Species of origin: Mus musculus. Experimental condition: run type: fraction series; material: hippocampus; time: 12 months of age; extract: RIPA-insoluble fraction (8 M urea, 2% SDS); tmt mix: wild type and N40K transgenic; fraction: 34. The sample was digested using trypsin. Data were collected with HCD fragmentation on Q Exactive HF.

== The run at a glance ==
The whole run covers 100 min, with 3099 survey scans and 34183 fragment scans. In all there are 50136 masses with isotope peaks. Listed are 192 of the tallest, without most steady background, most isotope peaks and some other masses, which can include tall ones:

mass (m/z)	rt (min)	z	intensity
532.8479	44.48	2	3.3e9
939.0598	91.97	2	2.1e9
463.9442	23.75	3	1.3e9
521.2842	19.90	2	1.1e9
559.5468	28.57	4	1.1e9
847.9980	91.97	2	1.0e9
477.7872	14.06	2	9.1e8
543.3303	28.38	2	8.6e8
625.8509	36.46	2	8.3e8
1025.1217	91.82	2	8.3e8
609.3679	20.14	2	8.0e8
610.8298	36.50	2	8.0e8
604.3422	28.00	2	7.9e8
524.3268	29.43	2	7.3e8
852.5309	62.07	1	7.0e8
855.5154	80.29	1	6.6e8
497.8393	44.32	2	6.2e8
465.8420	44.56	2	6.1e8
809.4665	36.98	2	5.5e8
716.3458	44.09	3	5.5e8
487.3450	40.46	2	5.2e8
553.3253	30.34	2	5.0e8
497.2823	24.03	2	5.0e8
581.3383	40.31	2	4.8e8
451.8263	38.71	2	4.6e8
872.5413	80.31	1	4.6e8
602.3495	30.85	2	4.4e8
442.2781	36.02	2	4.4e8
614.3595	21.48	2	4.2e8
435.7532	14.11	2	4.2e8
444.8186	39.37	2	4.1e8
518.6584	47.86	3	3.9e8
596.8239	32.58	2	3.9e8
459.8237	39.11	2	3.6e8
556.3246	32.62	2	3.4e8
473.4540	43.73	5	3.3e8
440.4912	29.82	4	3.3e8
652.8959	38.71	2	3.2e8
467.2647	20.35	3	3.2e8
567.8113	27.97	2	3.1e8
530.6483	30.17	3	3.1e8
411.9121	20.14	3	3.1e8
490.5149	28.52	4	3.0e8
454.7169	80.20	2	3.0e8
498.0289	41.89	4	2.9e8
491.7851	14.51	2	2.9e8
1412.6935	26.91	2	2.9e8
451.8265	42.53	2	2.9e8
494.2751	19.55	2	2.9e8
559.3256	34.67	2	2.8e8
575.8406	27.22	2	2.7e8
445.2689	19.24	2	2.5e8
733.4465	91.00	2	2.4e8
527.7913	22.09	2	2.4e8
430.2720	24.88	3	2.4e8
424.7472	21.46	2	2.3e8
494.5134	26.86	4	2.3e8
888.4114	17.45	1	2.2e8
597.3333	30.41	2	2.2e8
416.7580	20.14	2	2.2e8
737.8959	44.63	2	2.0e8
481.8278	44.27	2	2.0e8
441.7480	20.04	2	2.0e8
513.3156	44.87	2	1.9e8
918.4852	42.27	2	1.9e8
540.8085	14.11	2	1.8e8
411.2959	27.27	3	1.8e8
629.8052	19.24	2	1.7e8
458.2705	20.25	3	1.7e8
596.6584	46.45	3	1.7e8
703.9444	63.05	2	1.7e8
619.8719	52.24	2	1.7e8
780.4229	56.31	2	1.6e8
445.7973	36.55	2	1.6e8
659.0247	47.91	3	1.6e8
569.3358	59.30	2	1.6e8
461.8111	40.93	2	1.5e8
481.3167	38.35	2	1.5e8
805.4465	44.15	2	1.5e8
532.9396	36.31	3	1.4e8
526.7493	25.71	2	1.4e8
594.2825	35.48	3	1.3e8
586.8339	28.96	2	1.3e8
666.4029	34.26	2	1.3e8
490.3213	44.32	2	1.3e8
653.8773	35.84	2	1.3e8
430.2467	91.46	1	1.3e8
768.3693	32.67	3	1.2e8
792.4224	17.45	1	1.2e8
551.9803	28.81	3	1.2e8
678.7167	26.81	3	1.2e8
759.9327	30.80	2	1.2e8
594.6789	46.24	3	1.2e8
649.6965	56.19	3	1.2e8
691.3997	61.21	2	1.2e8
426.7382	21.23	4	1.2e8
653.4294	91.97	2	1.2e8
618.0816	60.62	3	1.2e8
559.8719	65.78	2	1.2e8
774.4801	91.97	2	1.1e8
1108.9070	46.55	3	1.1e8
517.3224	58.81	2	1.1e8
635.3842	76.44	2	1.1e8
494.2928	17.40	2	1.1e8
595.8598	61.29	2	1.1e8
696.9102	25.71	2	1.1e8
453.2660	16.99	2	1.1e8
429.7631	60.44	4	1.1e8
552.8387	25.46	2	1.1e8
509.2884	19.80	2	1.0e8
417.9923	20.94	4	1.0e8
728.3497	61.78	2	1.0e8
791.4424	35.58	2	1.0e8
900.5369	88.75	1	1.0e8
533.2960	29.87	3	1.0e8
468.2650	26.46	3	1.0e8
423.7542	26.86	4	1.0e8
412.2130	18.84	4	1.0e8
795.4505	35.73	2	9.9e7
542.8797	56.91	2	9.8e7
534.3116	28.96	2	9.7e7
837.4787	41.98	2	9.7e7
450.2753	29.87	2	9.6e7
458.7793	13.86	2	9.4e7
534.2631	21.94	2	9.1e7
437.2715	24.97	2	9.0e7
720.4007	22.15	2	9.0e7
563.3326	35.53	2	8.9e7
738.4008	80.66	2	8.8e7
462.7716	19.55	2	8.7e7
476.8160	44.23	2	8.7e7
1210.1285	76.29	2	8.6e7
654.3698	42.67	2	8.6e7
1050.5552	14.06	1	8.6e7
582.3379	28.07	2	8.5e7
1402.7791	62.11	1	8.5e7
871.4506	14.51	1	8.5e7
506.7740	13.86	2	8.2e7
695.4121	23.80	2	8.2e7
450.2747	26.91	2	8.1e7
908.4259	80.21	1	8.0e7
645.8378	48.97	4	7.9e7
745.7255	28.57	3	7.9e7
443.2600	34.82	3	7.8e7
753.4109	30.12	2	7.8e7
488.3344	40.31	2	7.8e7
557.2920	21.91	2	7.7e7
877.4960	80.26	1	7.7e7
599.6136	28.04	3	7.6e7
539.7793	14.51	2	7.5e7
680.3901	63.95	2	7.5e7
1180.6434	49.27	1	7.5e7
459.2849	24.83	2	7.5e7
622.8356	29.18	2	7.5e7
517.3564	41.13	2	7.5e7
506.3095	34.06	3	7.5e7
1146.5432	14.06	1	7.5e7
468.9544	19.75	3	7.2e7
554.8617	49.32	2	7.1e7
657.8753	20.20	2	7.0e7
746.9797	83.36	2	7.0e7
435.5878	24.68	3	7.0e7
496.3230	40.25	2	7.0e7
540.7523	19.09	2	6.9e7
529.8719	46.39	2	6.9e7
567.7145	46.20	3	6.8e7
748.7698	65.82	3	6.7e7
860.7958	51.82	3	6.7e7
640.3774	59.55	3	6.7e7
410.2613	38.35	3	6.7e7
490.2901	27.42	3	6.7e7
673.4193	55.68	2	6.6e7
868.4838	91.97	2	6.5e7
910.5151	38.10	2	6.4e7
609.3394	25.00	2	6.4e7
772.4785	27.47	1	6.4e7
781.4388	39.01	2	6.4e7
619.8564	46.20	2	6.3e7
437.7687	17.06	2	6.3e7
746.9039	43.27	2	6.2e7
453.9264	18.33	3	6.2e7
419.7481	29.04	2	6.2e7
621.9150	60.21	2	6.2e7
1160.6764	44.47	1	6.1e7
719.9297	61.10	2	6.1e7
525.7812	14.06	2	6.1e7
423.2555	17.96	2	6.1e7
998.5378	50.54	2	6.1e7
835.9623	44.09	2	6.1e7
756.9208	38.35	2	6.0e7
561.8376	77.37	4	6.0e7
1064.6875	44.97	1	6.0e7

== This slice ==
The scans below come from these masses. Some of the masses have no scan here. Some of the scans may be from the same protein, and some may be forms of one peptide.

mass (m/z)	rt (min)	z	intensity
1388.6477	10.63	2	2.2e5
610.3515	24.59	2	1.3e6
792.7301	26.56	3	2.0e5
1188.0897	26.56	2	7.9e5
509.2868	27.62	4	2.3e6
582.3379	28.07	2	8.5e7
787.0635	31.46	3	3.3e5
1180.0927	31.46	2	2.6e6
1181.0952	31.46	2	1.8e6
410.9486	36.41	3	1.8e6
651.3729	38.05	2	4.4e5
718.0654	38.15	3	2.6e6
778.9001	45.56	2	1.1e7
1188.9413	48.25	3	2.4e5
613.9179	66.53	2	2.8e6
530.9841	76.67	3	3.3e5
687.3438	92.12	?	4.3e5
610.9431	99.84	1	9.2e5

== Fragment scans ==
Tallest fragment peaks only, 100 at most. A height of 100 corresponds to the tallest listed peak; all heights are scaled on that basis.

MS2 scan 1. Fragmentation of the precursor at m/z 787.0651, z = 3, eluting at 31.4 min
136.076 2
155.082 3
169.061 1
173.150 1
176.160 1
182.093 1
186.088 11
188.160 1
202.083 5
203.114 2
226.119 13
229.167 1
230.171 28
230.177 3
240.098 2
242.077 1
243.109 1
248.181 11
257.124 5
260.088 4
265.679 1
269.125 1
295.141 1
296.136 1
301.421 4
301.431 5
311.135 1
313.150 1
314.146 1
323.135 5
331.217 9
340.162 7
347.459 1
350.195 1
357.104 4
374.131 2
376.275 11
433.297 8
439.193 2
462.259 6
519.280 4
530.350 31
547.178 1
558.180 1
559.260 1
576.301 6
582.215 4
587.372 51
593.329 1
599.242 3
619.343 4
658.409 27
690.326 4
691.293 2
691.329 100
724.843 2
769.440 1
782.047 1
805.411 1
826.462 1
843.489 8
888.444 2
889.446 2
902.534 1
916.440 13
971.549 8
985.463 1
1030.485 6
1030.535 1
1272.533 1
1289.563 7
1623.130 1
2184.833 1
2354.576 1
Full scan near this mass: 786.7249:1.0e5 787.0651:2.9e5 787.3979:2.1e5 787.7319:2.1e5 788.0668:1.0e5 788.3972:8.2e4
Call: (+229.16)-TMGGDPQNSGDVGAGQAGPGK(+229.16)
ID confidence: very strong, 99%
Matched peaks:
691.329  b5
587.372  y4
530.350  y3
230.171  intact tag
658.409  y5
916.440  b7
226.119  int(PQ)
186.088  int(GQ)
376.275  y1
331.217  b1
971.549  y9
433.297  y2
843.489  y7
1289.563  b11
340.162  int(PQN)
1030.485  b8
576.301  b4
462.259  b2
257.124  int(AGQ)
202.083  int(NS)
519.280  b3
260.088  int(SGD)
155.082  int(GP)
599.242  int(PQNSGD)
374.131  int(NSGD)
889.446  a7 iso1
888.444  a7
769.440  y6-NH3
265.679  y3++
1272.533  b11-NH3
243.109  int(QN)
826.462  y7-NH3
593.329  y11++
314.146  int(GAGQ)
242.077  int(SGD-H2O)

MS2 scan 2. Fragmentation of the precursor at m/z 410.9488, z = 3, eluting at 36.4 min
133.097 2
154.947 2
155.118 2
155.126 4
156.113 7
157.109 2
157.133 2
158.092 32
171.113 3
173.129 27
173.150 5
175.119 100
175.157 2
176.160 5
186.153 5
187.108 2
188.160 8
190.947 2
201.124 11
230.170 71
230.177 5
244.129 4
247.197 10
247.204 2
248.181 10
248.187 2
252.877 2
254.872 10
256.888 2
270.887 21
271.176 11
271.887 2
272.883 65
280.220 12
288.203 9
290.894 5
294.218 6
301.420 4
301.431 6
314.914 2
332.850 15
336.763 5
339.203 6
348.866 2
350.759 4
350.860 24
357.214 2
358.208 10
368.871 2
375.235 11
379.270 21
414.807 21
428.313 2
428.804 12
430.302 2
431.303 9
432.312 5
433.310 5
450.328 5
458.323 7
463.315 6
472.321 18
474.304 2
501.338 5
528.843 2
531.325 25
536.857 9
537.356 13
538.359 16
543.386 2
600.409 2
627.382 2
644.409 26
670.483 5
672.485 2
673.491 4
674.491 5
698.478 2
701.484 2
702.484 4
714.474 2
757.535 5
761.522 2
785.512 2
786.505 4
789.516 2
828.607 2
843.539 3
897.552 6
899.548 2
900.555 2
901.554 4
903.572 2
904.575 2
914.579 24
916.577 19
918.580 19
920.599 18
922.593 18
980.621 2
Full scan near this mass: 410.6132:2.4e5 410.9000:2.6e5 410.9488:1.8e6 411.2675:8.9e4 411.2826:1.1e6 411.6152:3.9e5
Call: (+229.16)-K(+229.16)LGVSIR
ID confidence: very strong, 99%
Matched peaks:
175.119  y1
230.170  intact tag
158.092  y1-NH3
644.409  y6
531.325  y5
379.270  b3++
472.321  b5++
428.804  b4++
271.176  y2-NH3
375.235  y3
358.208  y3-NH3
288.203  y2
294.218  b1++
463.315  b5-H2O++
757.535  b3
244.129  int(GVS)
350.759  b2++
474.304  y4
157.109  y1-H2O
627.382  y6-NH3
357.214  int(LGVS)

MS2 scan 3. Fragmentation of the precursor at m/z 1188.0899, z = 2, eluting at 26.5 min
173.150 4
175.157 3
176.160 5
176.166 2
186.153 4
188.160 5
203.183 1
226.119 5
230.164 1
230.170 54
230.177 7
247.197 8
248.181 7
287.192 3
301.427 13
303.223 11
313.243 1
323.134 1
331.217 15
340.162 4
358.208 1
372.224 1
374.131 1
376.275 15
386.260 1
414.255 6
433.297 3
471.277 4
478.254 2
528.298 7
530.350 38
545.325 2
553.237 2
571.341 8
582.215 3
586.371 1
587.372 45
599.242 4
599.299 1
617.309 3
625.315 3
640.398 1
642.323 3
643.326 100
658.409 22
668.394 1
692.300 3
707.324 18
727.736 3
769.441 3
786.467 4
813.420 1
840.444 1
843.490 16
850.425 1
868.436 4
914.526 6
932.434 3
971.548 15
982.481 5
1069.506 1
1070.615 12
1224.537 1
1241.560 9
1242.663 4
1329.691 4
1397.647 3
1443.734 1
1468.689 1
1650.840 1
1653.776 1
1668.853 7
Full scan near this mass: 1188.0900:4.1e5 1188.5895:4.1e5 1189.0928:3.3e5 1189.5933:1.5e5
Compared with scan 1, the neutral mass is about 15.99 Da heavier. Recurring here: that scan's b1, y1, y2, y3, y4, y5, y7 and y9. Moved by the same mass: that scan's b2 to 478.254, b5 to 707.324, b7 to 932.434.
Call: (+229.16)-TM(+15.99)GGDPQNSGDVGAGQAGPGK(+229.16)
ID confidence: very strong, 99%
Matched peaks:
643.326  b5-CH4SO
230.170  intact tag
587.372  y4
530.350  y3
658.409  y5
707.324  b5
843.490  y7
376.275  y1
971.548  y9
331.217  b1
1070.615  y10
303.223  a1
1241.560  b11-CH4SO
528.298  b4-CH4SO
1668.853  y16
914.526  y8
414.255  b2-CH4SO
226.119  int(PQ)
982.481  b8-CH4SO
340.162  int(PQN)
599.242  int(PQNSGD)
868.436  b7-CH4SO
786.467  y6
1242.663  y12
471.277  b3-CH4SO
1329.691  y13
433.297  y2
1397.647  b13-CH4SO
769.441  y6-NH3
932.434  b7
478.254  b2
1468.689  b14-CH4SO
1069.506  b9-CH4SO
374.131  int(NSGD)
1650.840  y16-H2O
1443.734  y14
1653.776  b16-CH4SO

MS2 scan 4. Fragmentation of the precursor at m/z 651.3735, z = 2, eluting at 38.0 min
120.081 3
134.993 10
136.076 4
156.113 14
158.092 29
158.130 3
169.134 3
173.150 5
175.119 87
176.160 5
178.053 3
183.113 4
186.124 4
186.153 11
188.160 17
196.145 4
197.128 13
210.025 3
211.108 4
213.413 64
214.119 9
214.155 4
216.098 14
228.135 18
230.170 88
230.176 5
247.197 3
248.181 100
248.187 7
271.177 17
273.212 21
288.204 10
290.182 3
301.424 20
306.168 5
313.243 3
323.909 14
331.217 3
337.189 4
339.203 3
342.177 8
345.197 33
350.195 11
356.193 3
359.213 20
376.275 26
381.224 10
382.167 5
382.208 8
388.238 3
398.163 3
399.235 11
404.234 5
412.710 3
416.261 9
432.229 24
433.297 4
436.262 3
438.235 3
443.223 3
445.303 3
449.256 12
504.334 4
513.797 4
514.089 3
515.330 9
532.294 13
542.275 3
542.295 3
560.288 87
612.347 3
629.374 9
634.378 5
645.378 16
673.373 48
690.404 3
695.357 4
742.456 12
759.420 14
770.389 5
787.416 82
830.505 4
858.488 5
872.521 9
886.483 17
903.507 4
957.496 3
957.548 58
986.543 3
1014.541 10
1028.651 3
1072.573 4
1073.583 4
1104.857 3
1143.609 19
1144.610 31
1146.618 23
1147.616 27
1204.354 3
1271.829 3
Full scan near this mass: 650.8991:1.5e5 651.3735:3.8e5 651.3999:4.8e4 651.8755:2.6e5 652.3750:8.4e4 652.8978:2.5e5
Call: (+229.16)-DSQLNVQLR
ID confidence: very strong, 99%
Matched peaks:
230.170  intact tag
560.288  b3
175.119  y1
787.416  b5
957.548  y8
673.373  b4
345.197  b1
158.092  y1-NH3
432.229  b2
228.135  int(LN)
271.177  y2-NH3
886.483  b6
645.378  a4
216.098  int(SQ)
759.420  a5
532.294  a3
742.456  y6
399.235  y3-NH3
1014.541  b7
288.204  y2
416.261  y3
214.119  int(NV)
515.330  y4
629.374  y5
342.177  int(NVQ)
858.488  a6
770.389  b5-NH3
404.234  a2
186.124  int(NV-CO)
986.543  a7
443.223  int(SQLN)
542.275  b3-H2O
612.347  y5-NH3
356.193  int(QLN)

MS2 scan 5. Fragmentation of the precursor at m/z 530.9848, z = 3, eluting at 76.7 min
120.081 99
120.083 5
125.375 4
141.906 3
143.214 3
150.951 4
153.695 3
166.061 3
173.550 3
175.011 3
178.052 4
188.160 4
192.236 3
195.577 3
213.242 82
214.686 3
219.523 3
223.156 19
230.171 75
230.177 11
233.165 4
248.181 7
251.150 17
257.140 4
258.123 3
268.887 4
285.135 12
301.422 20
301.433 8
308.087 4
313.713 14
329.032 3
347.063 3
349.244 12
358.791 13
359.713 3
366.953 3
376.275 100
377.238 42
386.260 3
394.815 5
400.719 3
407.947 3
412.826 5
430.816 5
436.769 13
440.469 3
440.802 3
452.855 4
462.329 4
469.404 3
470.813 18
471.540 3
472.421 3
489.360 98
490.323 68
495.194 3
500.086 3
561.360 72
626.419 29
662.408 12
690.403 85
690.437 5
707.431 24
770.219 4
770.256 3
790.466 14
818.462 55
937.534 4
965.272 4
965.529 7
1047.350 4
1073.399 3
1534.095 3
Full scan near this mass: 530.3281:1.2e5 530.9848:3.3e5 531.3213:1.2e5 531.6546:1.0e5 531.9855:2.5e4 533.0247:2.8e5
Call: (+229.16)-FLAEQFHLK(+229.16)
ID confidence: very strong, 99%
Matched peaks:
376.275  y1
120.081  imm. F
489.360  y2
690.403  b4
230.171  intact tag
561.360  b3
490.323  b2
818.462  b5
377.238  b1
626.419  y3
223.156  int(HL-CO)
251.150  int(HL)
790.466  a5
313.713  y3++
349.244  a1
285.135  int(FH)
662.408  a4
965.529  b6
462.329  a2
257.140  int(FH-CO)
937.534  a6

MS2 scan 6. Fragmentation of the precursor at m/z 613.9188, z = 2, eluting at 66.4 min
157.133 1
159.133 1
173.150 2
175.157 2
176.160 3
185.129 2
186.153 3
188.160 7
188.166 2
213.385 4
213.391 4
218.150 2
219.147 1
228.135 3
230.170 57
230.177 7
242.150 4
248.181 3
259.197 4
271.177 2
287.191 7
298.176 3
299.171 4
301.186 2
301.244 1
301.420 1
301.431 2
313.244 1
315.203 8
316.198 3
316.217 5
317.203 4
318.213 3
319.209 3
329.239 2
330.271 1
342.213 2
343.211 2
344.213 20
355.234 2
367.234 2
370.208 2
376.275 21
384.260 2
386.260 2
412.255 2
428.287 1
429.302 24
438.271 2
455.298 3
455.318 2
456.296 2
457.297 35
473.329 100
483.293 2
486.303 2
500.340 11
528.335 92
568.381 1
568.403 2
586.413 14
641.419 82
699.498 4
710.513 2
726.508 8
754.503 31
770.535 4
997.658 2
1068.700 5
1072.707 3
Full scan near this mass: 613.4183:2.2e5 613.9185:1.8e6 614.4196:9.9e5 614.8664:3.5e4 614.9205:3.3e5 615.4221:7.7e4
Call: (+229.16)-GGLALLPK(+229.16)
ID confidence: very strong, 99%
Matched peaks:
473.329  y2
528.335  b4
641.419  b5
230.170  intact tag
457.297  b3
754.503  b6
429.302  a3
376.275  y1
344.213  b2
586.413  y3
500.340  a4
726.508  a6
287.191  b1
316.217  a2
699.498  y4
242.150  int(GLA)
259.197  a1
770.535  y5
185.129  int(LA)
455.318  y2-H2O
355.234  int(GLAL)
568.403  y3-H2O
157.133  int(LA-CO)

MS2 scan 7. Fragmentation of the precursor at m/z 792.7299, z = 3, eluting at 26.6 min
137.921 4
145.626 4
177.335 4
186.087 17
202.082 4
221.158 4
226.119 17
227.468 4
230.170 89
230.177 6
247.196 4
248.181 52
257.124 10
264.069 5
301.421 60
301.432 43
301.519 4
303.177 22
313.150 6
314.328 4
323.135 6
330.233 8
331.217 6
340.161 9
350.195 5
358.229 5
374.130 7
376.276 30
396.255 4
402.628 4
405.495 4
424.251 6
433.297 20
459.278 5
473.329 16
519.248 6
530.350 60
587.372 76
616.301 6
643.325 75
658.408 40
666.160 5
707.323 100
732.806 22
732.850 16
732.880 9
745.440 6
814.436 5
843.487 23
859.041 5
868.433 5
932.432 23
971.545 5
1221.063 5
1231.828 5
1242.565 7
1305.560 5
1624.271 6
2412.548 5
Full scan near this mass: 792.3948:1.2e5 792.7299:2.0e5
Call: (+229.16)-TM(+15.99)GGDPQNSGDVGAGQAGPGK(+229.16) at M+1
ID confidence: very strong, 99%
Matched peaks:
707.323  b5
230.170  intact tag
587.372  y4
643.325  b5-CH4SO
530.350  y3
658.408  y5
376.276  y1
843.487  y7
932.432  b7
433.297  y2
226.119  int(AGP)
186.087  int(GAG)
257.124  int(AGQ)
340.161  int(PQN)
374.130  int(NSGD)
331.217  b1
971.545  y9
1305.560  b11
868.433  b7-CH4SO

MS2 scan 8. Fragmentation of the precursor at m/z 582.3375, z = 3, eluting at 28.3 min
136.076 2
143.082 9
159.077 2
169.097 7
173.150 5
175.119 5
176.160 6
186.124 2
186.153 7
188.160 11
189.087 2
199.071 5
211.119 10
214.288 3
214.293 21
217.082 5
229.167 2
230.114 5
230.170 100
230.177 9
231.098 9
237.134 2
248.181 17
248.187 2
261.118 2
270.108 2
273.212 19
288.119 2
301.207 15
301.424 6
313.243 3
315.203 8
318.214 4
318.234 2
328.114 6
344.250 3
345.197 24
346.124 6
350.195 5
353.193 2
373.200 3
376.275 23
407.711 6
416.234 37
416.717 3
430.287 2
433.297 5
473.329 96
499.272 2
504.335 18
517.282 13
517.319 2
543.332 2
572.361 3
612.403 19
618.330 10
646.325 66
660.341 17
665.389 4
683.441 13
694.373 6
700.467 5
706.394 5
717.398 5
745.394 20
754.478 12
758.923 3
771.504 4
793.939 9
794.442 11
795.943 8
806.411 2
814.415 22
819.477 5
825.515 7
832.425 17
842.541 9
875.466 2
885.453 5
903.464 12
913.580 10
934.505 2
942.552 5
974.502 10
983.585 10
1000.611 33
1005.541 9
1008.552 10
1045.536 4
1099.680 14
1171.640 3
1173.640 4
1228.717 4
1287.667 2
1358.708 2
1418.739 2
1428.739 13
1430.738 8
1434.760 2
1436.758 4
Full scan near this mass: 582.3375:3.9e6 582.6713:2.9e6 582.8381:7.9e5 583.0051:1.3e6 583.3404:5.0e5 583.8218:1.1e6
Call: (+229.16)-ADTEVSAAAARPK(+229.16)
ID confidence: very strong, 99%
Matched peaks:
230.170  intact tag
473.329  y2
646.325  b4
416.234  b2
1000.611  y8
376.275  y1
814.415  b6-H2O
745.394  b5
273.212  a1
612.403  y3-NH3
832.425  b6
301.207  b1
1099.680  y9
517.282  b3
683.441  y4-NH3
903.464  b7
754.478  y5-NH3
913.580  y7
618.330  a4
974.502  b8
983.585  y8-NH3
231.098  int(TE)
842.541  y6
143.082  int(AA)
825.515  y6-NH3
346.124  int(DTE)
328.114  int(DTE-H2O)
717.398  a5
230.114  int(SAA)
217.082  int(DT)
700.467  y4
199.071  int(DT-H2O)
885.453  b7-H2O
1228.717  y10
665.389  y11++
1045.536  b9
771.504  y5
499.272  b3-H2O
189.087  int(DT-CO)
159.077  int(SA)
875.466  a7
Further peaks fit a co-eluting peptide: (+229.16)-DLSDAGK(+229.16) (2+), giving y2 433.297, y3 504.335, b4 660.341, y5 706.394, y6 819.477

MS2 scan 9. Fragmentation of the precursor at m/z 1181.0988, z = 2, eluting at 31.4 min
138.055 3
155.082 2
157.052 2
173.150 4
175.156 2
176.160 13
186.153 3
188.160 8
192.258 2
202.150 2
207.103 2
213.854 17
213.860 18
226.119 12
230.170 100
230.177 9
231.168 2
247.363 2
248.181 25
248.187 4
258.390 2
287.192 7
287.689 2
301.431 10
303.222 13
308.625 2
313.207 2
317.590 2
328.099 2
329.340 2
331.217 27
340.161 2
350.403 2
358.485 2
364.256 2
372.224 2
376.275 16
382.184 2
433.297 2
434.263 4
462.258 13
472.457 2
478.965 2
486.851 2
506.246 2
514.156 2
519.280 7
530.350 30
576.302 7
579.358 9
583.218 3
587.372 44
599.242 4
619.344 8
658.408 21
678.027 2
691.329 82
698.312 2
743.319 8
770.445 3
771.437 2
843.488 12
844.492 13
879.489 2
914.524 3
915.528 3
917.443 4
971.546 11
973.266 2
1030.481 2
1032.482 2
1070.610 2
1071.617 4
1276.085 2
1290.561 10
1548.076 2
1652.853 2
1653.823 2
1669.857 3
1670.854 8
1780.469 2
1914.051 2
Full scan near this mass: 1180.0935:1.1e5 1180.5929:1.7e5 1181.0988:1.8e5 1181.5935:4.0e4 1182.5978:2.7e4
Call: (+229.16)-TMGGDPQNSGDVGAGQAGPGK(+229.16) at M+2
ID confidence: strong, 95%
Matched peaks:
230.170  intact tag
691.329  b5
587.372  y4
530.350  y3
331.217  b1
658.408  y5
376.275  y1
844.492  y7 iso1
462.258  b2
303.222  a1
843.488  y7
226.119  int(PQ)
971.546  y9
576.302  b4
519.280  b3
599.242  int(PQNSGD)
1071.617  y10 iso1
434.263  a2
915.528  y8 iso1
914.524  y8
1070.610  y10
1030.481  b8
433.297  y2
340.161  int(PQN)
155.082  int(GP)

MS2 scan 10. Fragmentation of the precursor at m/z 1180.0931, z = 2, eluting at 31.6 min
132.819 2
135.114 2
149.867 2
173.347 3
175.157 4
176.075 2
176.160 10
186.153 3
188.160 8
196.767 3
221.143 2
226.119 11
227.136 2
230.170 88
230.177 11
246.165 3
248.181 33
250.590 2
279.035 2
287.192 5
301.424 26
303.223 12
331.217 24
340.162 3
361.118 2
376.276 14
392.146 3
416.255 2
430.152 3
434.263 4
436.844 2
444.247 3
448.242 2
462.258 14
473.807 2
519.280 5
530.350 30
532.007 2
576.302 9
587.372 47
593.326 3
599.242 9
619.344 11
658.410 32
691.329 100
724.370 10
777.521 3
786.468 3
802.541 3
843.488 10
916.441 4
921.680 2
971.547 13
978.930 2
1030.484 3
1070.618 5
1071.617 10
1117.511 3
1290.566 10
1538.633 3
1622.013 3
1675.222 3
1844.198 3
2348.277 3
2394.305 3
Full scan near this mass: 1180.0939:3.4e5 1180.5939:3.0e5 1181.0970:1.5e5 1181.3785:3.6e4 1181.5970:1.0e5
Same neutral mass as scan 1, in a different charge state and at about the same time. The peaks in common include scan 1's b8, y1, y3, y4, y5, y7, y9 and y11++.
Call: (+229.16)-TMGGDPQNSGDVGAGQAGPGK(+229.16)
ID confidence: very strong, 99%
Matched peaks:
691.329  b5
230.170  intact tag
587.372  y4
658.410  y5
530.350  y3
331.217  b1
376.276  y1
462.258  b2
971.547  y9
303.223  a1
226.119  int(PQ)
843.488  y7
599.242  int(PQNSGD)
576.302  b4
1070.618  y10
519.280  b3
434.263  a2
916.441  b7
786.468  y6
340.162  int(PQN)
444.247  b2-H2O
593.326  y11++
1117.511  b9
1030.484  b8
361.118  int(MGGD)

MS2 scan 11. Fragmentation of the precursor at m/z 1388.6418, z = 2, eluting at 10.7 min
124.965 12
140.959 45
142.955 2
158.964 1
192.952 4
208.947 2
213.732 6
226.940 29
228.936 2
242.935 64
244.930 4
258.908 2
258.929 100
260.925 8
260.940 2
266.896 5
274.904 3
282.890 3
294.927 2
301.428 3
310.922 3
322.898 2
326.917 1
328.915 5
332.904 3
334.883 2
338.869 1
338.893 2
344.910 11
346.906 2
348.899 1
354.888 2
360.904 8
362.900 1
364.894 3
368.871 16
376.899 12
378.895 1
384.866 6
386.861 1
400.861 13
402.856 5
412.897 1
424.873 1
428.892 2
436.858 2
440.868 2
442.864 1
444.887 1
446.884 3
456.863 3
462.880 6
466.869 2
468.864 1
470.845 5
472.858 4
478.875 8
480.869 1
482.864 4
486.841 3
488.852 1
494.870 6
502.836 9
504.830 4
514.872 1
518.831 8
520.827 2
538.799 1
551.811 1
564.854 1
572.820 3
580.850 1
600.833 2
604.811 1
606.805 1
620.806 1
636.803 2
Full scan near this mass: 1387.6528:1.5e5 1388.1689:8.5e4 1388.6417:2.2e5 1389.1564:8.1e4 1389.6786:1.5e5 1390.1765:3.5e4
Call: no confident match

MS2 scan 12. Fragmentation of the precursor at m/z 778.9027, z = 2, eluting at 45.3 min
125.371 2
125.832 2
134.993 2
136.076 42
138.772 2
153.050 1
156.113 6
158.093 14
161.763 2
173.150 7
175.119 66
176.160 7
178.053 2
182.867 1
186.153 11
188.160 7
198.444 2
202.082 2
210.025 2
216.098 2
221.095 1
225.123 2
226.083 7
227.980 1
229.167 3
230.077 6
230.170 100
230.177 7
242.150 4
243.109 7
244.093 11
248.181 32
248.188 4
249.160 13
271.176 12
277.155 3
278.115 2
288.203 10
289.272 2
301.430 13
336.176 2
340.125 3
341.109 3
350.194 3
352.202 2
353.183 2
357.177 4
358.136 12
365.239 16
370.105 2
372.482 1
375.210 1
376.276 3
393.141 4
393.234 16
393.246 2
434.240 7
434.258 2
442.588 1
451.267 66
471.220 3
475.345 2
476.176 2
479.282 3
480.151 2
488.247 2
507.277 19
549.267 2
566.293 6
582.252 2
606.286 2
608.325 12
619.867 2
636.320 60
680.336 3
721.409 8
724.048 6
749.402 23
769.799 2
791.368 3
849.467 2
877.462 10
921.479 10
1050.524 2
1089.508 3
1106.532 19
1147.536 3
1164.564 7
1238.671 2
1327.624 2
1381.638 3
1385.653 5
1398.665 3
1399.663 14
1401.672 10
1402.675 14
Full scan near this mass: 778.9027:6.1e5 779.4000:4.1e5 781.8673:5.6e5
Call: (+229.16)-YNEIQNDYLR
ID confidence: very strong, 99%
Matched peaks:
230.170  intact tag
451.267  y3
175.119  y1
636.320  b3
136.076  imm. Y
749.402  b4
507.277  b2
1106.532  b7
393.234  b1
365.239  a1
158.093  y1-NH3
249.160  int(YL-CO)
608.325  a3
358.136  int(QND)
271.176  y2-NH3
244.093  int(NE)
921.479  y7
877.462  b5
288.203  y2
721.409  a4
226.083  int(NE-H2O)
1164.564  y9
434.240  y3-NH3
243.109  int(QN)
230.077  int(ND)
566.293  y4
393.141  int(NDY)
357.177  int(NEI)
242.150  int(IQ)
277.155  int(YL)
680.336  y5
1089.508  b7-NH3
471.220  int(IQND)
791.368  y6-NH3
479.282  a2
1147.536  y9-NH3
216.098  int(NE-CO)
202.082  int(ND-CO)
1050.524  y8
549.267  y4-NH3
849.467  a5

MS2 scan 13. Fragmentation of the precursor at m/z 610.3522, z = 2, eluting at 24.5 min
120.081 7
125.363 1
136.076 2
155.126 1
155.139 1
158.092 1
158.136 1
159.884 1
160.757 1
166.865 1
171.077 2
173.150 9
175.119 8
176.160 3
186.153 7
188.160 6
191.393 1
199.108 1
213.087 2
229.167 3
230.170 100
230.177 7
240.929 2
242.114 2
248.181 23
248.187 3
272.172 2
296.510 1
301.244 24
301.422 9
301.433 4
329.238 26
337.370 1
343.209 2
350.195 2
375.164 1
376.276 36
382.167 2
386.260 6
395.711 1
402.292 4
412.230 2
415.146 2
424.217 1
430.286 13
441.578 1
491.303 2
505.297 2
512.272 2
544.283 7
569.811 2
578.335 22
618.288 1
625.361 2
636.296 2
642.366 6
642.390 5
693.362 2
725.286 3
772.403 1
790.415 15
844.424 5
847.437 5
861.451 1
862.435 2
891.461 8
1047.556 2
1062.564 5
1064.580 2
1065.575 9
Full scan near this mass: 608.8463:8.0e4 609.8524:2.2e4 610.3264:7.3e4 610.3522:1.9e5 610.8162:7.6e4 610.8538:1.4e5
Call: (+229.16)-VTPDSDK(+229.16)
ID confidence: very strong, 99%
Matched peaks:
230.170  intact tag
376.276  y1
329.238  b1
301.244  a1
578.335  y3
790.415  y5
430.286  b2
891.461  y6
642.366  b4
844.424  b6
402.292  a2
693.362  y4
415.146  int(PDSD)
491.303  y2
395.711  y5++
772.403  y5-H2O

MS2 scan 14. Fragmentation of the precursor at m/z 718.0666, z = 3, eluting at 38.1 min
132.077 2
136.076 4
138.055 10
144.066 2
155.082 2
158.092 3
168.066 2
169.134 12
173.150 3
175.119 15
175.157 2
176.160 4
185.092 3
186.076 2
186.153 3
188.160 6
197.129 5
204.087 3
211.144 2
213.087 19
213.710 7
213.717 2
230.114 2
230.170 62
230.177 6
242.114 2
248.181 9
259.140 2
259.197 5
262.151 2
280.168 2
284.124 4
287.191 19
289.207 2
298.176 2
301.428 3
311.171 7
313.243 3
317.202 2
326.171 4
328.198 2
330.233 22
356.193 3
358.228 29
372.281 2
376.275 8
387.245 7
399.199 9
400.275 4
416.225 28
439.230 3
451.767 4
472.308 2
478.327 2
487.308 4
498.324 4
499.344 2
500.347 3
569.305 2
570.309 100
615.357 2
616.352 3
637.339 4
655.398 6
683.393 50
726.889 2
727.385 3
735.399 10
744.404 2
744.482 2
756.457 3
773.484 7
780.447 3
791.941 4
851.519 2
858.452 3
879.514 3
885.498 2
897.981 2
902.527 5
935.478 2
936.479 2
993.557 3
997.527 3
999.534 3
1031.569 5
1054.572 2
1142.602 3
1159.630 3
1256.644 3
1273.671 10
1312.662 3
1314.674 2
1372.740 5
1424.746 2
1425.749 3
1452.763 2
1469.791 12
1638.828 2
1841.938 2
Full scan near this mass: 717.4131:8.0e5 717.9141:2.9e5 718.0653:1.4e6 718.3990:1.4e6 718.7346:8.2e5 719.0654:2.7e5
Call: (+229.16)-GAPDLPVNQEEK(+229.16)PGSR
ID confidence: very strong, 99%
Matched peaks:
570.309  b4
230.170  intact tag
683.393  b5
358.228  b2
416.225  y4
330.233  a2
213.087  int(PD)
287.191  b1
175.119  y1
1469.791  y11
169.134  int(PV-CO)
1273.671  y9
735.399  y11++
399.199  y4-NH3
773.484  y5
387.245  y5++
311.171  int(PVN)
655.398  a5
197.129  int(PV)
1031.569  y7
902.527  y6
259.197  a1
1372.740  y10
326.171  int(PDL)
487.308  int(EK(+229.16))
284.124  int(APD)
791.941  y12++
637.339  y9++
451.767  y6++
1256.644  y9-NH3
616.352  int(EEK(+229.16))
993.557  b8
879.514  b7
158.092  y1-NH3
780.447  b6
727.385  y11-NH3++ iso1
1142.602  y8-NH3
185.092  int(PD-CO)
1159.630  y8
439.230  int(PVNQ)
756.457  y5-NH3
744.404  int(QEEK(+229.16))
242.114  int(PGS)
897.981  y14++
726.889  y11-NH3++
1452.763  y11-NH3
262.151  y2
851.519  a7
155.082  int(PG)
885.498  y6-NH3
211.144  int(LP)

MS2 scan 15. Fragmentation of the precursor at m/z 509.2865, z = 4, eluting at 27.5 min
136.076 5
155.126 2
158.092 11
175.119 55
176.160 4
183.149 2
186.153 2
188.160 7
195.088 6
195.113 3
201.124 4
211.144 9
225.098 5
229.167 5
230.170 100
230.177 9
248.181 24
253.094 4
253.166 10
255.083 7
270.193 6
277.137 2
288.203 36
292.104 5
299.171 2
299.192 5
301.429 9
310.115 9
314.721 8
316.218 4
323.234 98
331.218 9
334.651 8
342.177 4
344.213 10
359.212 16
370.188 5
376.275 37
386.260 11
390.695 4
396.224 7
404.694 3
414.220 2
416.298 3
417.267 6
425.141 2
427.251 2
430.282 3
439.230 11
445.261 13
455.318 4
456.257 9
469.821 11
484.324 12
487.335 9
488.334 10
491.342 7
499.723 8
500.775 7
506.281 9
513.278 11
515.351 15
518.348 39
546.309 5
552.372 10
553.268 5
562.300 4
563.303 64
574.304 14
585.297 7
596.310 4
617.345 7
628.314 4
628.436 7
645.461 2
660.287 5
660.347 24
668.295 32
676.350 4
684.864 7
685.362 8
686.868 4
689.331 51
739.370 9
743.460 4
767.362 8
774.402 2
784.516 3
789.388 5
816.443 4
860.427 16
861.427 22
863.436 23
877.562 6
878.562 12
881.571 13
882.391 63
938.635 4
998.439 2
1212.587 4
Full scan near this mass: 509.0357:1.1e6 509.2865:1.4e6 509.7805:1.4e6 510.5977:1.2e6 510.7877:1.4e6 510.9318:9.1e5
Call: (+229.16)-NTEDHGDPPK(+229.16)PLVR at M+1
ID confidence: very strong, 99%
Matched peaks:
230.170  intact tag
175.119  y1
689.331  b4
518.348  y7++
574.304  b3
445.261  b2
484.324  y4
469.821  y6++
158.092  y1-NH3
552.372  int(PPK(+229.16))
344.213  b1
310.115  int(DHG)
499.723  b7++
417.267  a2
546.309  a3
316.218  a1
938.635  y6
404.694  b5-H2O++
425.141  int(DHGD)
427.251  b2-H2O
998.439  b7

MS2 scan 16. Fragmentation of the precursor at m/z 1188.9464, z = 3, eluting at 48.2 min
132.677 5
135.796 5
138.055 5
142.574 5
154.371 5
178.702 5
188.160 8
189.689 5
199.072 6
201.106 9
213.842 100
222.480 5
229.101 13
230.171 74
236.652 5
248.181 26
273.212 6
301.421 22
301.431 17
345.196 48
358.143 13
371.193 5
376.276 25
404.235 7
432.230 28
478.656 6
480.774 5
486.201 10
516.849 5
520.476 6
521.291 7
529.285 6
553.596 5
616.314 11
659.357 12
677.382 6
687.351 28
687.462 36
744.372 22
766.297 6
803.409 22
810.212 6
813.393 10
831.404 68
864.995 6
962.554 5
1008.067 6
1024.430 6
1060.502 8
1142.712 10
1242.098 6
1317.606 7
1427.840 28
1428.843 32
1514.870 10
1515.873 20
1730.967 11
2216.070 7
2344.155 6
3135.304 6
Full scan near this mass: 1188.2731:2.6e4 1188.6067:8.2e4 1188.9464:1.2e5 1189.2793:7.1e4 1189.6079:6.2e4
Call: (+229.16)-DSPSAGSPMEQSESTLSQSPTSPTTRPTLK(+229.16) at M+2
ID confidence: strong, 85%
Runners-up: other, very weak, 15%
Matched peaks:
230.171  intact tag
831.404  b7
345.196  b1
687.462  y4
1428.843  y11 iso1
1427.840  y11
432.230  b2
687.351  b5
376.276  y1
744.372  b6
803.409  a7
1515.873  y12 iso1
358.143  int(PME)
659.357  a5
616.314  b4
1142.712  y8
486.201  int(PMEQ)
1514.870  y12
813.393  b7-H2O
404.235  a2
529.285  b3

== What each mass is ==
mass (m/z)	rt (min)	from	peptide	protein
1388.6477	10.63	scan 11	no label	-
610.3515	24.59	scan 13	(+229.16)-VTPDSDK(+229.16)	Flnb
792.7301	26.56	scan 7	(+229.16)-TM(+15.99)GGDPQNSGDVGAGQAGPGK(+229.16) at M+1	Cracdl
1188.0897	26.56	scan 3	(+229.16)-TM(+15.99)GGDPQNSGDVGAGQAGPGK(+229.16)	Cracdl
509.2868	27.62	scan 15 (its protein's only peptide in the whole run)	(+229.16)-NTEDHGDPPK(+229.16)PLVR at M+1	Pnma8a (rests on one peptide)
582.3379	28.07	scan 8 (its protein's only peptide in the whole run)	(+229.16)-ADTEVSAAAARPK(+229.16)	Maged1 (rests on one peptide)
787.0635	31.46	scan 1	(+229.16)-TMGGDPQNSGDVGAGQAGPGK(+229.16)	Cracdl
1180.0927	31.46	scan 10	(+229.16)-TMGGDPQNSGDVGAGQAGPGK(+229.16)	Cracdl
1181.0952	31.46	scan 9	(+229.16)-TMGGDPQNSGDVGAGQAGPGK(+229.16) at M+2	Cracdl
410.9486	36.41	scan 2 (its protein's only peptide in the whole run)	(+229.16)-K(+229.16)LGVSIR	Nherf1 (rests on one peptide)
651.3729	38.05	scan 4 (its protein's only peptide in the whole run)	(+229.16)-DSQLNVQLR	Dennd5b (rests on one peptide)
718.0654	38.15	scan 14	(+229.16)-GAPDLPVNQEEK(+229.16)PGSR	Cracdl
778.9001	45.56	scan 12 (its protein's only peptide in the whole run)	(+229.16)-YNEIQNDYLR	Plcb1 (rests on one peptide)
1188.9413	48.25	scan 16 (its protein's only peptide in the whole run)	(+229.16)-DSPSAGSPMEQSESTLSQSPTSPTTRPTLK(+229.16) at M+2	Arhgef17 (rests on one peptide)
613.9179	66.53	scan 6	(+229.16)-GGLALLPK(+229.16)	Cracdl
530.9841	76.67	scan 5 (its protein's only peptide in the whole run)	(+229.16)-FLAEQFHLK(+229.16)	Tbc1d1 (rests on one peptide)
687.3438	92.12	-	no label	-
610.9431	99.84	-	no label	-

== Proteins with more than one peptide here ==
- Scans 1, 3, 6, 7, 9, 10 and 14: 3 peptides of Capping protein inhibiting regulator of actin like (Cracdl, E9Q3M9). These scans cover residues 846-866, 926-933 and 1049-1064 of its 1175 residues.